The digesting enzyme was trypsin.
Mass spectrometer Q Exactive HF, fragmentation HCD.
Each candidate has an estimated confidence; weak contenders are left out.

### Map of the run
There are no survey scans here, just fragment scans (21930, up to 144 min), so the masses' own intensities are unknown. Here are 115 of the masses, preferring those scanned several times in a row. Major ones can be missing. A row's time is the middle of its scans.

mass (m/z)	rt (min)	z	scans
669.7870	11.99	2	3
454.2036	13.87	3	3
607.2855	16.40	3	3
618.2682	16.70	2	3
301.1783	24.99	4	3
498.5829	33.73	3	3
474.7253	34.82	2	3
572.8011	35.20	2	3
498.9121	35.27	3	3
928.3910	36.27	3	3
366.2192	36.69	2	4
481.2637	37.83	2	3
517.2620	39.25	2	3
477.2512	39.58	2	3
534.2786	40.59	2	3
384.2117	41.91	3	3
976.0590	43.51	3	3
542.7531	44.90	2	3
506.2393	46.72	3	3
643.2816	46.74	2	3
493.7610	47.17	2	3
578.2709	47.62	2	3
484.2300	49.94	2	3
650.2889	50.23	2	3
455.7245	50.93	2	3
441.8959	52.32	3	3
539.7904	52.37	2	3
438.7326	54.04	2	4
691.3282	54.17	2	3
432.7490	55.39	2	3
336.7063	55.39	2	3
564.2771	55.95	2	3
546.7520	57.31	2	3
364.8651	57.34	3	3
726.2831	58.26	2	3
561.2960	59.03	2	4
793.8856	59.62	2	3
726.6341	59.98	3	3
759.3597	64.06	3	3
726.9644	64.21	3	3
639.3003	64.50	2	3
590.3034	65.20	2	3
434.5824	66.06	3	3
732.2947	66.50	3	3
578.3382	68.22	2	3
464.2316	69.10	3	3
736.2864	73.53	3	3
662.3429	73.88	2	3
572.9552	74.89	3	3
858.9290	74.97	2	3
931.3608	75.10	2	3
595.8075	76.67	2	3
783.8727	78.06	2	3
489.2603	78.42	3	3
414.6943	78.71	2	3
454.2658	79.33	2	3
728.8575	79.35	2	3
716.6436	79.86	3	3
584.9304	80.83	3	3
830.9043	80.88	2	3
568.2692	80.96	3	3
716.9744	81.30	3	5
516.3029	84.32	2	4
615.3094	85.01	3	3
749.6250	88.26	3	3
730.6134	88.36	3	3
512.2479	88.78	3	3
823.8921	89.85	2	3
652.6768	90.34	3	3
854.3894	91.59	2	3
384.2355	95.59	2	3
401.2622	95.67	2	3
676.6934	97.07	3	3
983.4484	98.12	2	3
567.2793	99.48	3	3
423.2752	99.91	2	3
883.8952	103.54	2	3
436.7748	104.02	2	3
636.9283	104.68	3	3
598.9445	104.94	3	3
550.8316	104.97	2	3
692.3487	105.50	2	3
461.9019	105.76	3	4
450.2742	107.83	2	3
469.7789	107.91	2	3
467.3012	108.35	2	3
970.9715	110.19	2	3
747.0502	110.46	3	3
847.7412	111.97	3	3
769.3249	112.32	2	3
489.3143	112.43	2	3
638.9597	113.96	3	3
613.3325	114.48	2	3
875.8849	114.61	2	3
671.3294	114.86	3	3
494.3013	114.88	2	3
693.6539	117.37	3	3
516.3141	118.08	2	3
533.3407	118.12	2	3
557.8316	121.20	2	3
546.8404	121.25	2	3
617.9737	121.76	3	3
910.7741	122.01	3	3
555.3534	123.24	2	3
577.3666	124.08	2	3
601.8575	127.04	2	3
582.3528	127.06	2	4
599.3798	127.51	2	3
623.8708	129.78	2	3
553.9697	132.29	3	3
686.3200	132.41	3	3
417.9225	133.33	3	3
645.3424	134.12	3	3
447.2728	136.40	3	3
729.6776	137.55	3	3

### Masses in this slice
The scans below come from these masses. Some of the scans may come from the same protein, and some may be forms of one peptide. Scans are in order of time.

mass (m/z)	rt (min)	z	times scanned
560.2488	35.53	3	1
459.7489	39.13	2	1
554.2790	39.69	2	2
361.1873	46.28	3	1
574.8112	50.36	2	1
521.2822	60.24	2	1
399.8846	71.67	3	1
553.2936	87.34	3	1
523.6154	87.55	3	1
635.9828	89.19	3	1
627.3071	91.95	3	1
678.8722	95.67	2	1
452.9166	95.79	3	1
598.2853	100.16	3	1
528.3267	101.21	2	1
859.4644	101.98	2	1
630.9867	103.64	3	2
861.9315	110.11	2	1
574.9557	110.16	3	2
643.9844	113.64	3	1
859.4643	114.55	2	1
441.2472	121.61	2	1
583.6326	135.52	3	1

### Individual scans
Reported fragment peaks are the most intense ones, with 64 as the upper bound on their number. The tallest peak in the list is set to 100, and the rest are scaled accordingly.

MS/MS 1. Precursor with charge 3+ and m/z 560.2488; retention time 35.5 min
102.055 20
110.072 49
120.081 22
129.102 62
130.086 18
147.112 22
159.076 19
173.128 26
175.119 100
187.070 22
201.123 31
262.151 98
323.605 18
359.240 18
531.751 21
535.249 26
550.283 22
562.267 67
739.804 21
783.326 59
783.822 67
Hits:
- LSDDADHGYVAASDSR, 90%
Annotation: 110.072 immonium H, 159.076 internal-AS, 173.128 a2, 175.119 y1, 187.070 internal-DA, 201.123 b2, 262.151 y2, 531.751 y10^2, 535.249 y5, 739.804 y14^2, 783.326 y15^2, 783.822 y15^2+i

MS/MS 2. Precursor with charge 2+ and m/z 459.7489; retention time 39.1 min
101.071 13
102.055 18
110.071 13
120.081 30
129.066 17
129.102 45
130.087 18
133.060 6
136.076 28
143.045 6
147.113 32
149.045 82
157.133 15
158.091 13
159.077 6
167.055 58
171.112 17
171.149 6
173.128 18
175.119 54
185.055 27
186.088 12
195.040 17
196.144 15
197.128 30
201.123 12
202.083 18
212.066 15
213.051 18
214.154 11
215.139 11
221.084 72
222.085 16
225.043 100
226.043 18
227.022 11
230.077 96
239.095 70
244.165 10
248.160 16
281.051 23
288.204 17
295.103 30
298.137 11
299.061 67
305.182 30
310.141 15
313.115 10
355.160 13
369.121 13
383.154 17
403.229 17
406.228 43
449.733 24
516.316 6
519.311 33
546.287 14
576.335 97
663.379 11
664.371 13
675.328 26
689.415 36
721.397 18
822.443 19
Hits:
- DNLGLTGTK, 99%
Annotation: 129.102 y1-H2O, 130.087 y1-NH3, 147.113 y1, 202.083 a2, 212.066 b2-H2O, 213.051 b2-NH3, 230.077 b2, 248.160 y2, 305.182 y3, 383.154 b4-NH3, 406.228 y4, 519.311 y5, 576.335 y6, 689.415 y7

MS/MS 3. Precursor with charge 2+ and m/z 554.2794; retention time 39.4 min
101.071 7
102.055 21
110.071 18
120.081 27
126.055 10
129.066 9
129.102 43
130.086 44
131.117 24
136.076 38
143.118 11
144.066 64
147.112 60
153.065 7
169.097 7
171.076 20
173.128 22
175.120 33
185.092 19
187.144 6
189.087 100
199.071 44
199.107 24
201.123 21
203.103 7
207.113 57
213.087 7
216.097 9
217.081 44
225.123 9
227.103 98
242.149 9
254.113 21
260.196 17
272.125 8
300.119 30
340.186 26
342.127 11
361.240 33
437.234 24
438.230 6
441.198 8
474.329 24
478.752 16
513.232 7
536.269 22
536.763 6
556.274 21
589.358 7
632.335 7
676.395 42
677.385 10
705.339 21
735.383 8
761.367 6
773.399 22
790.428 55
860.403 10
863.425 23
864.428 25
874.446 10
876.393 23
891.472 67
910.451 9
Hits:
- DTTNSDLTIK, 99%
Annotation: 129.102 y1-H2O, 130.086 y1-NH3, 147.112 y1, 185.092 internal-TT-H2O, 189.087 a2, 199.071 b2-H2O, 203.103 internal-TT, 216.097 internal-TN, 217.081 b2, 260.196 y2, 300.119 b3-H2O, 361.240 y3, 437.234 y8-H2O^2, 474.329 y4, 589.358 y5, 676.395 y6, 773.399 y7-NH3, 790.428 y7, 874.446 y8-NH3, 891.472 y8

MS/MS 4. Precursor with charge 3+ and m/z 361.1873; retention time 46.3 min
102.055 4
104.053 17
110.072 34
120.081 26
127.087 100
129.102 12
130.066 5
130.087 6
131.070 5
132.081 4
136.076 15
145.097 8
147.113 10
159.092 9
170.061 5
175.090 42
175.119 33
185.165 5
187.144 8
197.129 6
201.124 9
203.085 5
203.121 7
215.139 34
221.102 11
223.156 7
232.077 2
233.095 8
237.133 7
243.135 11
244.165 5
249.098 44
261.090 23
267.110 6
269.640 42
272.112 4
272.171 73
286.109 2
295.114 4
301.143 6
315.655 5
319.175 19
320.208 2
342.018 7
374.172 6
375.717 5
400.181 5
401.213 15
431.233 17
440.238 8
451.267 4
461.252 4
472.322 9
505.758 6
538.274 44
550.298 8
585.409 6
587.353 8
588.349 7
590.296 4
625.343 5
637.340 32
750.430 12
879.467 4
Hits:
- AMEIVHEPR, 99%
Annotation: 102.055 immonium E, 104.053 immonium M, 110.072 immonium H, 175.090 a2, 175.119 y1, 203.085 b2, 215.139 internal-EI-CO, 233.095 internal-ME-CO, 237.133 internal-VH, 243.135 internal-EI, 249.098 internal-HE-H2O, 261.090 internal-ME, 267.110 internal-HE, 269.640 y4^2, 272.171 y2, 319.175 y5^2, 374.172 internal-MEI, 375.717 y6^2, 401.213 y3, 431.233 y7-H2O^2, 440.238 y7^2, 505.758 y8^2, 538.274 y4, 637.340 y5, 750.430 y6, 879.467 y7

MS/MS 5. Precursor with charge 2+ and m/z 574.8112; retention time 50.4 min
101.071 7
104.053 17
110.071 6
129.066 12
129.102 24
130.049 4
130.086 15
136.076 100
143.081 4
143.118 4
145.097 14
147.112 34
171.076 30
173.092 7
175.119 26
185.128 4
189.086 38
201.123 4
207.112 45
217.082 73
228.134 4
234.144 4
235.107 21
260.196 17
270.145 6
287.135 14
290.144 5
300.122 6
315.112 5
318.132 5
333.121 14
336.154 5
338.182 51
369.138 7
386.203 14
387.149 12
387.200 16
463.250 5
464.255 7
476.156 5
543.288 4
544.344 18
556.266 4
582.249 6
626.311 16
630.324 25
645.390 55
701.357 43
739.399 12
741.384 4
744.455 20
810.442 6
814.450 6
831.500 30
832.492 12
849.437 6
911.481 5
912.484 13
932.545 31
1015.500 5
Hits:
- TDTSVTGQVLK, 99%
Annotation: 101.071 immonium Q, 129.102 y1-H2O, 130.086 y1-NH3, 147.112 y1, 189.086 a2, 217.082 b2, 260.196 y2, 287.135 internal-TGQ, 300.122 b3-H2O, 318.132 b3, 386.203 internal-VTGQ, 387.149 b4-H2O, 544.344 y5, 645.390 y6, 744.455 y7, 831.500 y8, 932.545 y9
Likely co-fragmented peptide: MSNLASGVPDR, charge 2, m/z 573.78; its peaks: 175.119 y1, 290.144 y2, 333.121 b3, 387.200 y3, 543.288 y5, 701.357 y7

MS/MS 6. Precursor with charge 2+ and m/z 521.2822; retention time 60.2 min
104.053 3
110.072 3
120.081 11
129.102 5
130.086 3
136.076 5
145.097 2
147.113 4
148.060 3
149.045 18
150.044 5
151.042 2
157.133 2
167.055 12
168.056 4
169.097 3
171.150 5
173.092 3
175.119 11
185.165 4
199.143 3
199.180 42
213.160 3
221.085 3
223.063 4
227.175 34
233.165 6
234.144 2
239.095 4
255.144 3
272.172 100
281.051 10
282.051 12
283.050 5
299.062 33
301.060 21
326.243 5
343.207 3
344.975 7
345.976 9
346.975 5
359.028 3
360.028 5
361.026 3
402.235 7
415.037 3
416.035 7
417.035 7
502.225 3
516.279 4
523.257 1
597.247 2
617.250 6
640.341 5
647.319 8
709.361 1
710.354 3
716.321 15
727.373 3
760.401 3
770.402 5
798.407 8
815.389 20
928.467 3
Hits:
- ILVVDDDPR, 99%
Annotation: 171.150 internal-VV-CO, 175.119 y1, 185.165 internal-LV-CO, 199.143 internal-VV, 199.180 a2, 213.160 internal-LV, 227.175 b2, 255.144 y2-NH3, 272.172 y2, 326.243 b3, 502.225 y4, 617.250 y5, 716.321 y6, 815.389 y7, 928.467 y8

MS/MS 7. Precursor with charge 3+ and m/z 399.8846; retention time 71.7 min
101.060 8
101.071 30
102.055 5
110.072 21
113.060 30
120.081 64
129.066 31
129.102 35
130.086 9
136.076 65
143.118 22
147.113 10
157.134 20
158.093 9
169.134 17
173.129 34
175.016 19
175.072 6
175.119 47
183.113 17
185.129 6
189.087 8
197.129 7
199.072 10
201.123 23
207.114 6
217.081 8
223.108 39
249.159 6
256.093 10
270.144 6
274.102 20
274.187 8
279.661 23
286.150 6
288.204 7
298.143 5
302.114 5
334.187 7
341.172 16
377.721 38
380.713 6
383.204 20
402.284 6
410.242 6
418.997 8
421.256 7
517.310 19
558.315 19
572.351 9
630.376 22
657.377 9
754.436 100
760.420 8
Hits:
- AGDTVPVHVFR, 99%
Annotation: 101.071 a2, 110.072 immonium H, 120.081 immonium F, 129.066 b2, 158.093 y1-NH3, 175.119 y1, 256.093 internal-GDT-H2O, 274.102 internal-GDT, 279.661 y4^2, 334.187 internal-PVH, 377.721 y6^2, 421.256 y3, 558.315 y4, 657.377 y5, 754.436 y6

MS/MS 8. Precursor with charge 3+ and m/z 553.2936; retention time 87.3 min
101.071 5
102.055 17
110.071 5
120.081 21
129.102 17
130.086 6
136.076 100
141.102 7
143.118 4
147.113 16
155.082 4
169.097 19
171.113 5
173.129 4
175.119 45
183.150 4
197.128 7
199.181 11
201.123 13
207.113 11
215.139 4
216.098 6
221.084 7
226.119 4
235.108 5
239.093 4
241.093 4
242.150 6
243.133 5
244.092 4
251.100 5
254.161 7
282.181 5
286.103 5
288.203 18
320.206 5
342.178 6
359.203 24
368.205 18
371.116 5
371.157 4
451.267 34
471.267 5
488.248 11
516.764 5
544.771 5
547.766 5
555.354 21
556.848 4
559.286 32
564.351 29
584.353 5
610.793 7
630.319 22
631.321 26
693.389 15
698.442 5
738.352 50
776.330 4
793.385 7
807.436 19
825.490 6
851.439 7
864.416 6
Hits:
- RPNPGTDLNELYLR, 99%
Annotation: 102.055 immonium E, 136.076 immonium Y, 155.082 internal-PG, 175.119 y1, 215.139 internal-EL-CO, 216.098 internal-NE-CO, 243.133 internal-EL, 244.092 internal-NE, 254.161 b2, 288.203 y2, 368.205 b3, 371.157 internal-PGTD, 451.267 y3, 547.766 b10^2, 564.351 y4, 693.389 y5, 738.352 b7, 807.436 y6, 851.439 b8

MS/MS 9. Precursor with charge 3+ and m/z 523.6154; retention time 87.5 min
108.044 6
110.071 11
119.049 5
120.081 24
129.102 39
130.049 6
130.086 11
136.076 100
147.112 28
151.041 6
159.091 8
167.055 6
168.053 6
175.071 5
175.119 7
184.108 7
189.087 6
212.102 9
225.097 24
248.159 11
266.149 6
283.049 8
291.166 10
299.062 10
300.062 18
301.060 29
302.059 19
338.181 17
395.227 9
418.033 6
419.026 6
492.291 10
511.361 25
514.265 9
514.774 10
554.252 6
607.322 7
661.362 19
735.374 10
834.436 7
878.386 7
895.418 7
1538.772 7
Hits:
- KVAVLYGNDDVFTK, 90%
Annotation: 120.081 immonium F, 129.102 y1-H2O, 130.086 y1-NH3, 136.076 immonium Y, 147.112 y1, 248.159 y2, 395.227 y3, 511.361 b5, 878.386 y8-NH3, 895.418 y8

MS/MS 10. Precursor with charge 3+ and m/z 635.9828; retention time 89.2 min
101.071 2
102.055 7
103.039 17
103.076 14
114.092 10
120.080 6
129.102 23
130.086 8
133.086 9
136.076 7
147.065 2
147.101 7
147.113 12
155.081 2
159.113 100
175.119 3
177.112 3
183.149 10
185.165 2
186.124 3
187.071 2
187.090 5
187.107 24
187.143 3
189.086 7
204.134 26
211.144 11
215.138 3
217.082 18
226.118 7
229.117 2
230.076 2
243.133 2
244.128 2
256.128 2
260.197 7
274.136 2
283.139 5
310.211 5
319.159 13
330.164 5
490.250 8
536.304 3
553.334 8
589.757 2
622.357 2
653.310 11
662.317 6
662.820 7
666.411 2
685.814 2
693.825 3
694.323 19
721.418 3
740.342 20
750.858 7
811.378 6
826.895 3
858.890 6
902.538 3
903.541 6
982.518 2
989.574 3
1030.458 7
Hits:
- DKPLVLEADNASYDDLK, 90%
Annotation: 102.055 immonium E, 129.102 y1-H2O, 130.086 y1-NH3, 136.076 immonium Y, 147.113 y1, 226.118 b2-H2O, 244.128 b2, 260.197 y2, 490.250 y4, 536.304 b5-NH3, 553.334 b5, 653.310 y5, 666.411 b6, 740.342 y6, 811.378 y7

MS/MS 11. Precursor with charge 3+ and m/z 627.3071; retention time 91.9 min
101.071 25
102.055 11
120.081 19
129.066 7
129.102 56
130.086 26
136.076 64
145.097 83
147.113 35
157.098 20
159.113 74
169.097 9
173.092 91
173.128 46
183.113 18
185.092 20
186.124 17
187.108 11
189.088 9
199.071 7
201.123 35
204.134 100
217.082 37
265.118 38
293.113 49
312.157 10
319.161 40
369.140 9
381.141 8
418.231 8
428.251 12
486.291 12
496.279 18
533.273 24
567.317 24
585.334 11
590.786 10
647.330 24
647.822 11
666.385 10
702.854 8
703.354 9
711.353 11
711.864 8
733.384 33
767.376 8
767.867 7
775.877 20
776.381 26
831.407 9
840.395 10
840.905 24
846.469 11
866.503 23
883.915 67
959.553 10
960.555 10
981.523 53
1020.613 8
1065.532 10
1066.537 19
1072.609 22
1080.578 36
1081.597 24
Hits: no peptide assigned

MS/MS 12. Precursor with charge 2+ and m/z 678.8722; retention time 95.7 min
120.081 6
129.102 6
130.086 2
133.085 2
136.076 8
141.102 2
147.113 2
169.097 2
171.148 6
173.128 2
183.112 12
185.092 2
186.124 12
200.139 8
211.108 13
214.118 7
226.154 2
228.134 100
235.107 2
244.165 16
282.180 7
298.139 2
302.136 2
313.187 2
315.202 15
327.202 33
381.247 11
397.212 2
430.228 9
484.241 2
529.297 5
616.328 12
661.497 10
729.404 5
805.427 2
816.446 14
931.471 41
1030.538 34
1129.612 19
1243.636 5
Hits:
- INVVDSLSVDAPK, 99%
Annotation: 129.102 y1-H2O, 130.086 y1-NH3, 141.102 internal-AP-CO, 147.113 y1, 169.097 internal-AP, 186.124 internal-NV-CO, 200.139 a2, 211.108 b2-NH3, 214.118 internal-NV, 226.154 y2-H2O, 228.134 b2, 244.165 y2, 302.136 internal-VDS, 313.187 internal-NVV, 315.202 y3, 327.202 b3, 430.228 y4, 529.297 y5, 616.328 y6, 816.446 y8, 931.471 y9, 1030.538 y10, 1129.612 y11

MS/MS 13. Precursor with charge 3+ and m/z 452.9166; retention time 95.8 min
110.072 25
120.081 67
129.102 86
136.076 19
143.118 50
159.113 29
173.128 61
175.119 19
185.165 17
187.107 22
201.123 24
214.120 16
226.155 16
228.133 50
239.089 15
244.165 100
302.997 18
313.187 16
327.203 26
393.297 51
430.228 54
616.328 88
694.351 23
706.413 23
The same neutral mass as scan 12, in a different charge state and at about the same time. Recurring here: that scan's b2, b3, y2, y4 and y6.
Hits:
- INVVDSLSVDAPK, 90%
Annotation: 129.102 y1-H2O, 226.155 y2-H2O, 228.133 b2, 244.165 y2, 313.187 internal-NVV, 327.203 b3, 430.228 y4, 616.328 y6

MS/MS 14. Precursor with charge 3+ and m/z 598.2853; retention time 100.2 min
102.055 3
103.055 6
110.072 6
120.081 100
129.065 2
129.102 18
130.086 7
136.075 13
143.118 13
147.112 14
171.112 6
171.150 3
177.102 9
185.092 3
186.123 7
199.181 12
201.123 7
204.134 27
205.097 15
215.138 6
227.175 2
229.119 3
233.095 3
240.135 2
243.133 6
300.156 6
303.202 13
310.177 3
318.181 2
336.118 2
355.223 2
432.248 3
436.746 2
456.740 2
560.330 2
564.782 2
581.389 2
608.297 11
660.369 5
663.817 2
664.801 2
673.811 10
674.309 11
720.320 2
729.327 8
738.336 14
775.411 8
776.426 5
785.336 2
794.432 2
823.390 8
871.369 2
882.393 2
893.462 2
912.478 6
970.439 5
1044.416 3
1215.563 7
Hits:
- FGIEMSTDHTLEEVGK, 99%
Annotation: 102.055 immonium E, 110.072 immonium H, 120.081 immonium F, 129.102 y1-H2O, 130.086 y1-NH3, 143.118 internal-GI-CO, 147.112 y1, 171.112 internal-GI, 177.102 a2, 186.123 y2-H2O, 201.123 internal-EV-CO, 204.134 y2, 205.097 b2, 215.138 internal-TL, 229.119 internal-EV, 243.133 internal-IE, 300.156 internal-GIE, 303.202 y3, 318.181 b3, 432.248 y4, 456.740 y8^2, 564.782 y10^2, 608.297 y11^2, 664.801 y12-H2O^2, 673.811 y12^2, 674.309 y12^2+i, 729.327 y13-H2O^2, 738.336 y13^2, 775.411 y7, 823.390 y15^2, 912.478 y8

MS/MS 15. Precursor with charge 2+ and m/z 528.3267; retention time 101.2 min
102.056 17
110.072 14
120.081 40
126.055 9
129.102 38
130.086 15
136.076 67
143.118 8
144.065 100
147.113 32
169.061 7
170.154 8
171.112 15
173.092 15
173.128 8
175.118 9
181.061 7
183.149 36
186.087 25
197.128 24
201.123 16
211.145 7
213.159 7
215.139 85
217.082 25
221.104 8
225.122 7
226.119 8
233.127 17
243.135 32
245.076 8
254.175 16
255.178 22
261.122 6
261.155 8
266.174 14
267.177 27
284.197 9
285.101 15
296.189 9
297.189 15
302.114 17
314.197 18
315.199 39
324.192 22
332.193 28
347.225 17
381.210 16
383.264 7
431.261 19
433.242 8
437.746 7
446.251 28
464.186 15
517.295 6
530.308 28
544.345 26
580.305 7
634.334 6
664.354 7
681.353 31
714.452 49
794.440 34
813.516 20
Hits:
- ELVGLLVANK, 99%
Annotation: 102.056 a1, 129.102 y1-H2O, 130.086 y1-NH3, 147.113 y1, 215.139 a2, 225.122 b2-H2O, 243.135 b2, 261.155 y2, 284.197 internal-GLL, 324.192 b3-H2O, 332.193 y3, 381.210 b4-H2O, 383.264 internal-LVGL, 431.261 y4, 544.345 y5, 714.452 y7, 813.516 y8

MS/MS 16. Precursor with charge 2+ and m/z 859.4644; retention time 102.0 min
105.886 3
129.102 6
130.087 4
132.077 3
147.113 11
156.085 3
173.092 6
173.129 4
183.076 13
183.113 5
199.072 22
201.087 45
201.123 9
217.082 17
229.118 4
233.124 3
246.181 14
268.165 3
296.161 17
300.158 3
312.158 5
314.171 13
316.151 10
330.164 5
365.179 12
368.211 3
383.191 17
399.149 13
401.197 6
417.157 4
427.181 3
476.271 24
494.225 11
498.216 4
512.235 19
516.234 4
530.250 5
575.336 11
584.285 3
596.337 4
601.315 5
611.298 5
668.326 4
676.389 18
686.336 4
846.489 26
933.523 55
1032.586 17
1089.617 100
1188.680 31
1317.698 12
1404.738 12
Hits:
- ESLADVGVTGLTVTEVK, 99%
Annotation: 129.102 y1-H2O, 130.087 y1-NH3, 147.113 y1, 199.072 b2-H2O, 217.082 b2, 246.181 y2, 312.158 b3-H2O, 330.164 b3, 383.191 b4-H2O, 401.197 b4, 476.271 y4, 498.216 b5-H2O, 516.234 b5, 575.336 y5, 676.389 y6, 846.489 y8

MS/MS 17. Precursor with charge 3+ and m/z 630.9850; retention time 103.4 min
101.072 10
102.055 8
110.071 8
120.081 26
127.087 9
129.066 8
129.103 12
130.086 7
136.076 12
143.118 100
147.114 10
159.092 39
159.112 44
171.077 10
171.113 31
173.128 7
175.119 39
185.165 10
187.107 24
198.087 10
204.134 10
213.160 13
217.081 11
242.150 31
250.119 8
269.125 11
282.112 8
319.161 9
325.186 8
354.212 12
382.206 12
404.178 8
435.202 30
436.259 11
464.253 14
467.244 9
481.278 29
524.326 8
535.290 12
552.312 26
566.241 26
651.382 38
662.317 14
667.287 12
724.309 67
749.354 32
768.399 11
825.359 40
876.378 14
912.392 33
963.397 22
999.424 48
Hits:
- AVGPNLVLQSSTGTMMER, 99%
Annotation: 101.072 immonium Q, 102.055 immonium E, 143.118 a2, 171.113 b2, 175.119 y1, 185.165 internal-LV-CO, 213.160 internal-LV, 242.150 internal-LQ, 269.125 internal-GPN, 325.186 b4, 382.206 internal-GPNL, 404.178 y7-H2O^2, 435.202 y3, 535.290 b6-NH3, 552.312 b6, 566.241 y4, 651.382 b7, 667.287 y5, 724.309 y6, 825.359 y7, 912.392 y8, 999.424 y9

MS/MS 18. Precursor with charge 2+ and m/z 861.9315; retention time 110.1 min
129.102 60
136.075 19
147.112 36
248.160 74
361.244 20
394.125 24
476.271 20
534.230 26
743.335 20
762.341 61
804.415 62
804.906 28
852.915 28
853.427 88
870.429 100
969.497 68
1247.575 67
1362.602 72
Hits:
- DRGEDALIVYDDLTK, 99%
Annotation: 129.102 y1-H2O, 136.075 immonium Y, 147.112 y1, 248.160 y2, 361.244 y3, 394.125 internal-YDD, 476.271 y4, 804.415 y14^2, 853.427 y7, 870.429 b8, 969.497 b9, 1362.602 b12

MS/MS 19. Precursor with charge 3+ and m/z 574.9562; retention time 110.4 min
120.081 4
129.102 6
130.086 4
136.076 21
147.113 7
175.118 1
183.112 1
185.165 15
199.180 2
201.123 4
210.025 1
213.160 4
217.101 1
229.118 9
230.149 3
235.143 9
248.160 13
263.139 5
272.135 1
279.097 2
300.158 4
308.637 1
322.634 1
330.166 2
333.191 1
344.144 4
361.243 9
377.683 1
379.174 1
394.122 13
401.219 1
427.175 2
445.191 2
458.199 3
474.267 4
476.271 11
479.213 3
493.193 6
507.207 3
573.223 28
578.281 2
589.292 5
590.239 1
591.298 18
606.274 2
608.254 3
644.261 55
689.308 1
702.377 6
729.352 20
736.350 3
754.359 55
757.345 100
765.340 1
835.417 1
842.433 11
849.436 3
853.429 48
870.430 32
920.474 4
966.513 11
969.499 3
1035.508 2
Same neutral mass as scan 18, at another charge and at about the same time. The peaks in common include that scan's b8, b9, y1, y2, y3, y4 and y7.
Hits:
- DRGEDALIVYDDLTK, 99%
Annotation: 129.102 y1-H2O, 130.086 y1-NH3, 136.076 immonium Y, 147.113 y1, 185.165 internal-IV-CO, 201.123 internal-DL-CO, 213.160 internal-IV, 229.118 internal-DL, 230.149 y2-H2O, 235.143 internal-VY-CO, 248.160 y2, 263.139 internal-VY, 272.135 b2, 279.097 internal-YD, 300.158 internal-DAL, 322.634 b6^2, 330.166 internal-DLT, 344.144 internal-DDL, 361.243 y3, 377.683 y6^2, 379.174 b7^2, 394.122 internal-YDD, 445.191 internal-DDLT, 458.199 b4, 476.271 y4, 493.193 internal-VYDD, 507.207 internal-YDDL, 573.223 b5, 591.298 y5, 644.261 b6, 729.352 b13-H2O^2, 736.350 y6-H2O, 754.359 y6, 757.345 b7, 835.417 y7-H2O, 842.433 a8, 853.429 y7, 870.430 b8, 966.513 y8, 969.499 b9

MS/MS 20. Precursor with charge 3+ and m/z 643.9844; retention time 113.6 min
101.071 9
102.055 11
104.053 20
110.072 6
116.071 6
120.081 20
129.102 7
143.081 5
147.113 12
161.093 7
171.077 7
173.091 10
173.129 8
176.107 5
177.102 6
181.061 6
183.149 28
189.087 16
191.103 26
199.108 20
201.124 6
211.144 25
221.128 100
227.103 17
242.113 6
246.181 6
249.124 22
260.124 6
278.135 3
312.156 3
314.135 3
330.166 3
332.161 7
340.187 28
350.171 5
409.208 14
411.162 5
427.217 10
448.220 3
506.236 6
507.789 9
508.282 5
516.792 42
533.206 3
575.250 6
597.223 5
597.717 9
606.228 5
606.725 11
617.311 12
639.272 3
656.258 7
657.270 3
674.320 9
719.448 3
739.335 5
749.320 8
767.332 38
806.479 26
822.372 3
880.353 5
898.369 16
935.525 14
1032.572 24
Hits:
- GEHSIDAGMPESFNVLVK, 99%
Annotation: 102.055 immonium E, 104.053 immonium M, 110.072 immonium H, 120.081 immonium F, 129.102 y1-H2O, 147.113 y1, 246.181 y2, 314.135 internal-PES, 411.162 b4, 448.220 internal-SFNV, 506.236 b5-H2O, 507.789 y9-H2O^2, 516.792 y9^2, 575.250 internal-PESFN, 639.272 b6, 719.448 y6, 739.335 a8, 749.320 b8-H2O, 767.332 b8, 806.479 y7, 880.353 b9-H2O, 898.369 b9, 935.525 y8, 1032.572 y9

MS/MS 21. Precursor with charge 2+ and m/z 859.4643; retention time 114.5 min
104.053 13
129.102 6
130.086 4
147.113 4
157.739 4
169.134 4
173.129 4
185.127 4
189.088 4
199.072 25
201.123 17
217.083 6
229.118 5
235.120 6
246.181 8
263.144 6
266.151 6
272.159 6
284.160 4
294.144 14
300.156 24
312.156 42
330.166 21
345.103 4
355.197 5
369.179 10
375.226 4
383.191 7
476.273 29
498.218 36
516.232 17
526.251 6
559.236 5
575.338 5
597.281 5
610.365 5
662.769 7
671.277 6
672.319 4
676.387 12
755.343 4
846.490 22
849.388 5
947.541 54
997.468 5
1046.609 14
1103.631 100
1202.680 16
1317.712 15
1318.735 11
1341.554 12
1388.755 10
Same precursor as scan 16, but 13 min later. Shared peaks include that scan's b3, b5, y1, y2, y4, y5, y6 and y8.
Hits:
- ESLADVGVTGLTVTEVK, 99%
Annotation: 129.102 y1-H2O, 130.086 y1-NH3, 147.113 y1, 173.129 internal-SL-CO, 185.127 internal-LA, 189.088 a2, 199.072 b2-H2O, 201.123 internal-SL, 217.083 b2, 229.118 internal-EV, 246.181 y2, 272.159 internal-SLA, 300.156 internal-LAD, 312.156 b3-H2O, 330.166 b3, 375.226 y3, 383.191 b4-H2O, 476.273 y4, 498.218 b5-H2O, 516.232 b5, 575.338 y5, 597.281 b6-H2O, 672.319 b7, 676.387 y6, 846.490 y8, 947.541 y9, 1046.609 y10, 1103.631 y11, 1202.680 y12, 1317.712 y13, 1388.755 y14

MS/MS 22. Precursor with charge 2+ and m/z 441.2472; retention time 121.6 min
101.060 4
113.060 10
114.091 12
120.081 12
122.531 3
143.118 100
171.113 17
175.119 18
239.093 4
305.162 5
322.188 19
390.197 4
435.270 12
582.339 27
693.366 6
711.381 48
Hits:
- GIEFLFR, 98%
Annotation: 120.081 immonium F, 143.118 a2, 171.113 b2, 175.119 y1, 305.162 y2-NH3, 322.188 y2, 435.270 y3, 582.339 y4, 693.366 y5-H2O, 711.381 y5

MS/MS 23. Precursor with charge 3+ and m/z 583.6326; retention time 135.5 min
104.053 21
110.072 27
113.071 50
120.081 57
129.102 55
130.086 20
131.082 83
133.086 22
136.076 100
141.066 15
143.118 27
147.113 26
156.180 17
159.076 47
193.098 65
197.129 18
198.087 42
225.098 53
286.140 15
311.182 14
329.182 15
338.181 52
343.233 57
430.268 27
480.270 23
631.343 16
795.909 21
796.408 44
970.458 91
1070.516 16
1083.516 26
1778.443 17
Hits:
- GTGLISHIFDDYSPVK, 90%
Annotation: 110.072 immonium H, 120.081 immonium F, 129.102 y1-H2O, 130.086 y1-NH3, 131.082 a2, 136.076 immonium Y, 141.066 b2-H2O, 147.113 y1, 159.076 b2, 197.129 internal-PV, 198.087 b3-H2O, 225.098 internal-SH, 329.182 b4, 338.181 internal-ISH, 343.233 y3, 430.268 y4, 795.909 y14^2, 970.458 y8, 1083.516 y9

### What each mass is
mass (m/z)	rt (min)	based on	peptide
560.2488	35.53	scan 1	LSDDADHGYVAASDSR
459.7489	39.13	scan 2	DNLGLTGTK
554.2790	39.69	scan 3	DTTNSDLTIK
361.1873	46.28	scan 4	AMEIVHEPR
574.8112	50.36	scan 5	TDTSVTGQVLK
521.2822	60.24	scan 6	ILVVDDDPR
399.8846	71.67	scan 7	AGDTVPVHVFR
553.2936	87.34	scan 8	RPNPGTDLNELYLR
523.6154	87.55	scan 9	KVAVLYGNDDVFTK
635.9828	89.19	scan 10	DKPLVLEADNASYDDLK
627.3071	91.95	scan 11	no label
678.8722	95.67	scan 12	INVVDSLSVDAPK
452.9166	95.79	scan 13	INVVDSLSVDAPK
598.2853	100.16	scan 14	FGIEMSTDHTLEEVGK
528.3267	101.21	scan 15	ELVGLLVANK
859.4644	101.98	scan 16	ESLADVGVTGLTVTEVK
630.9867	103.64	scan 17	AVGPNLVLQSSTGTMMER
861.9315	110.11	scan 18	DRGEDALIVYDDLTK
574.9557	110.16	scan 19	DRGEDALIVYDDLTK
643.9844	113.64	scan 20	GEHSIDAGMPESFNVLVK
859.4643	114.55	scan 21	ESLADVGVTGLTVTEVK
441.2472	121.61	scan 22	GIEFLFR
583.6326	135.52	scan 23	GTGLISHIFDDYSPVK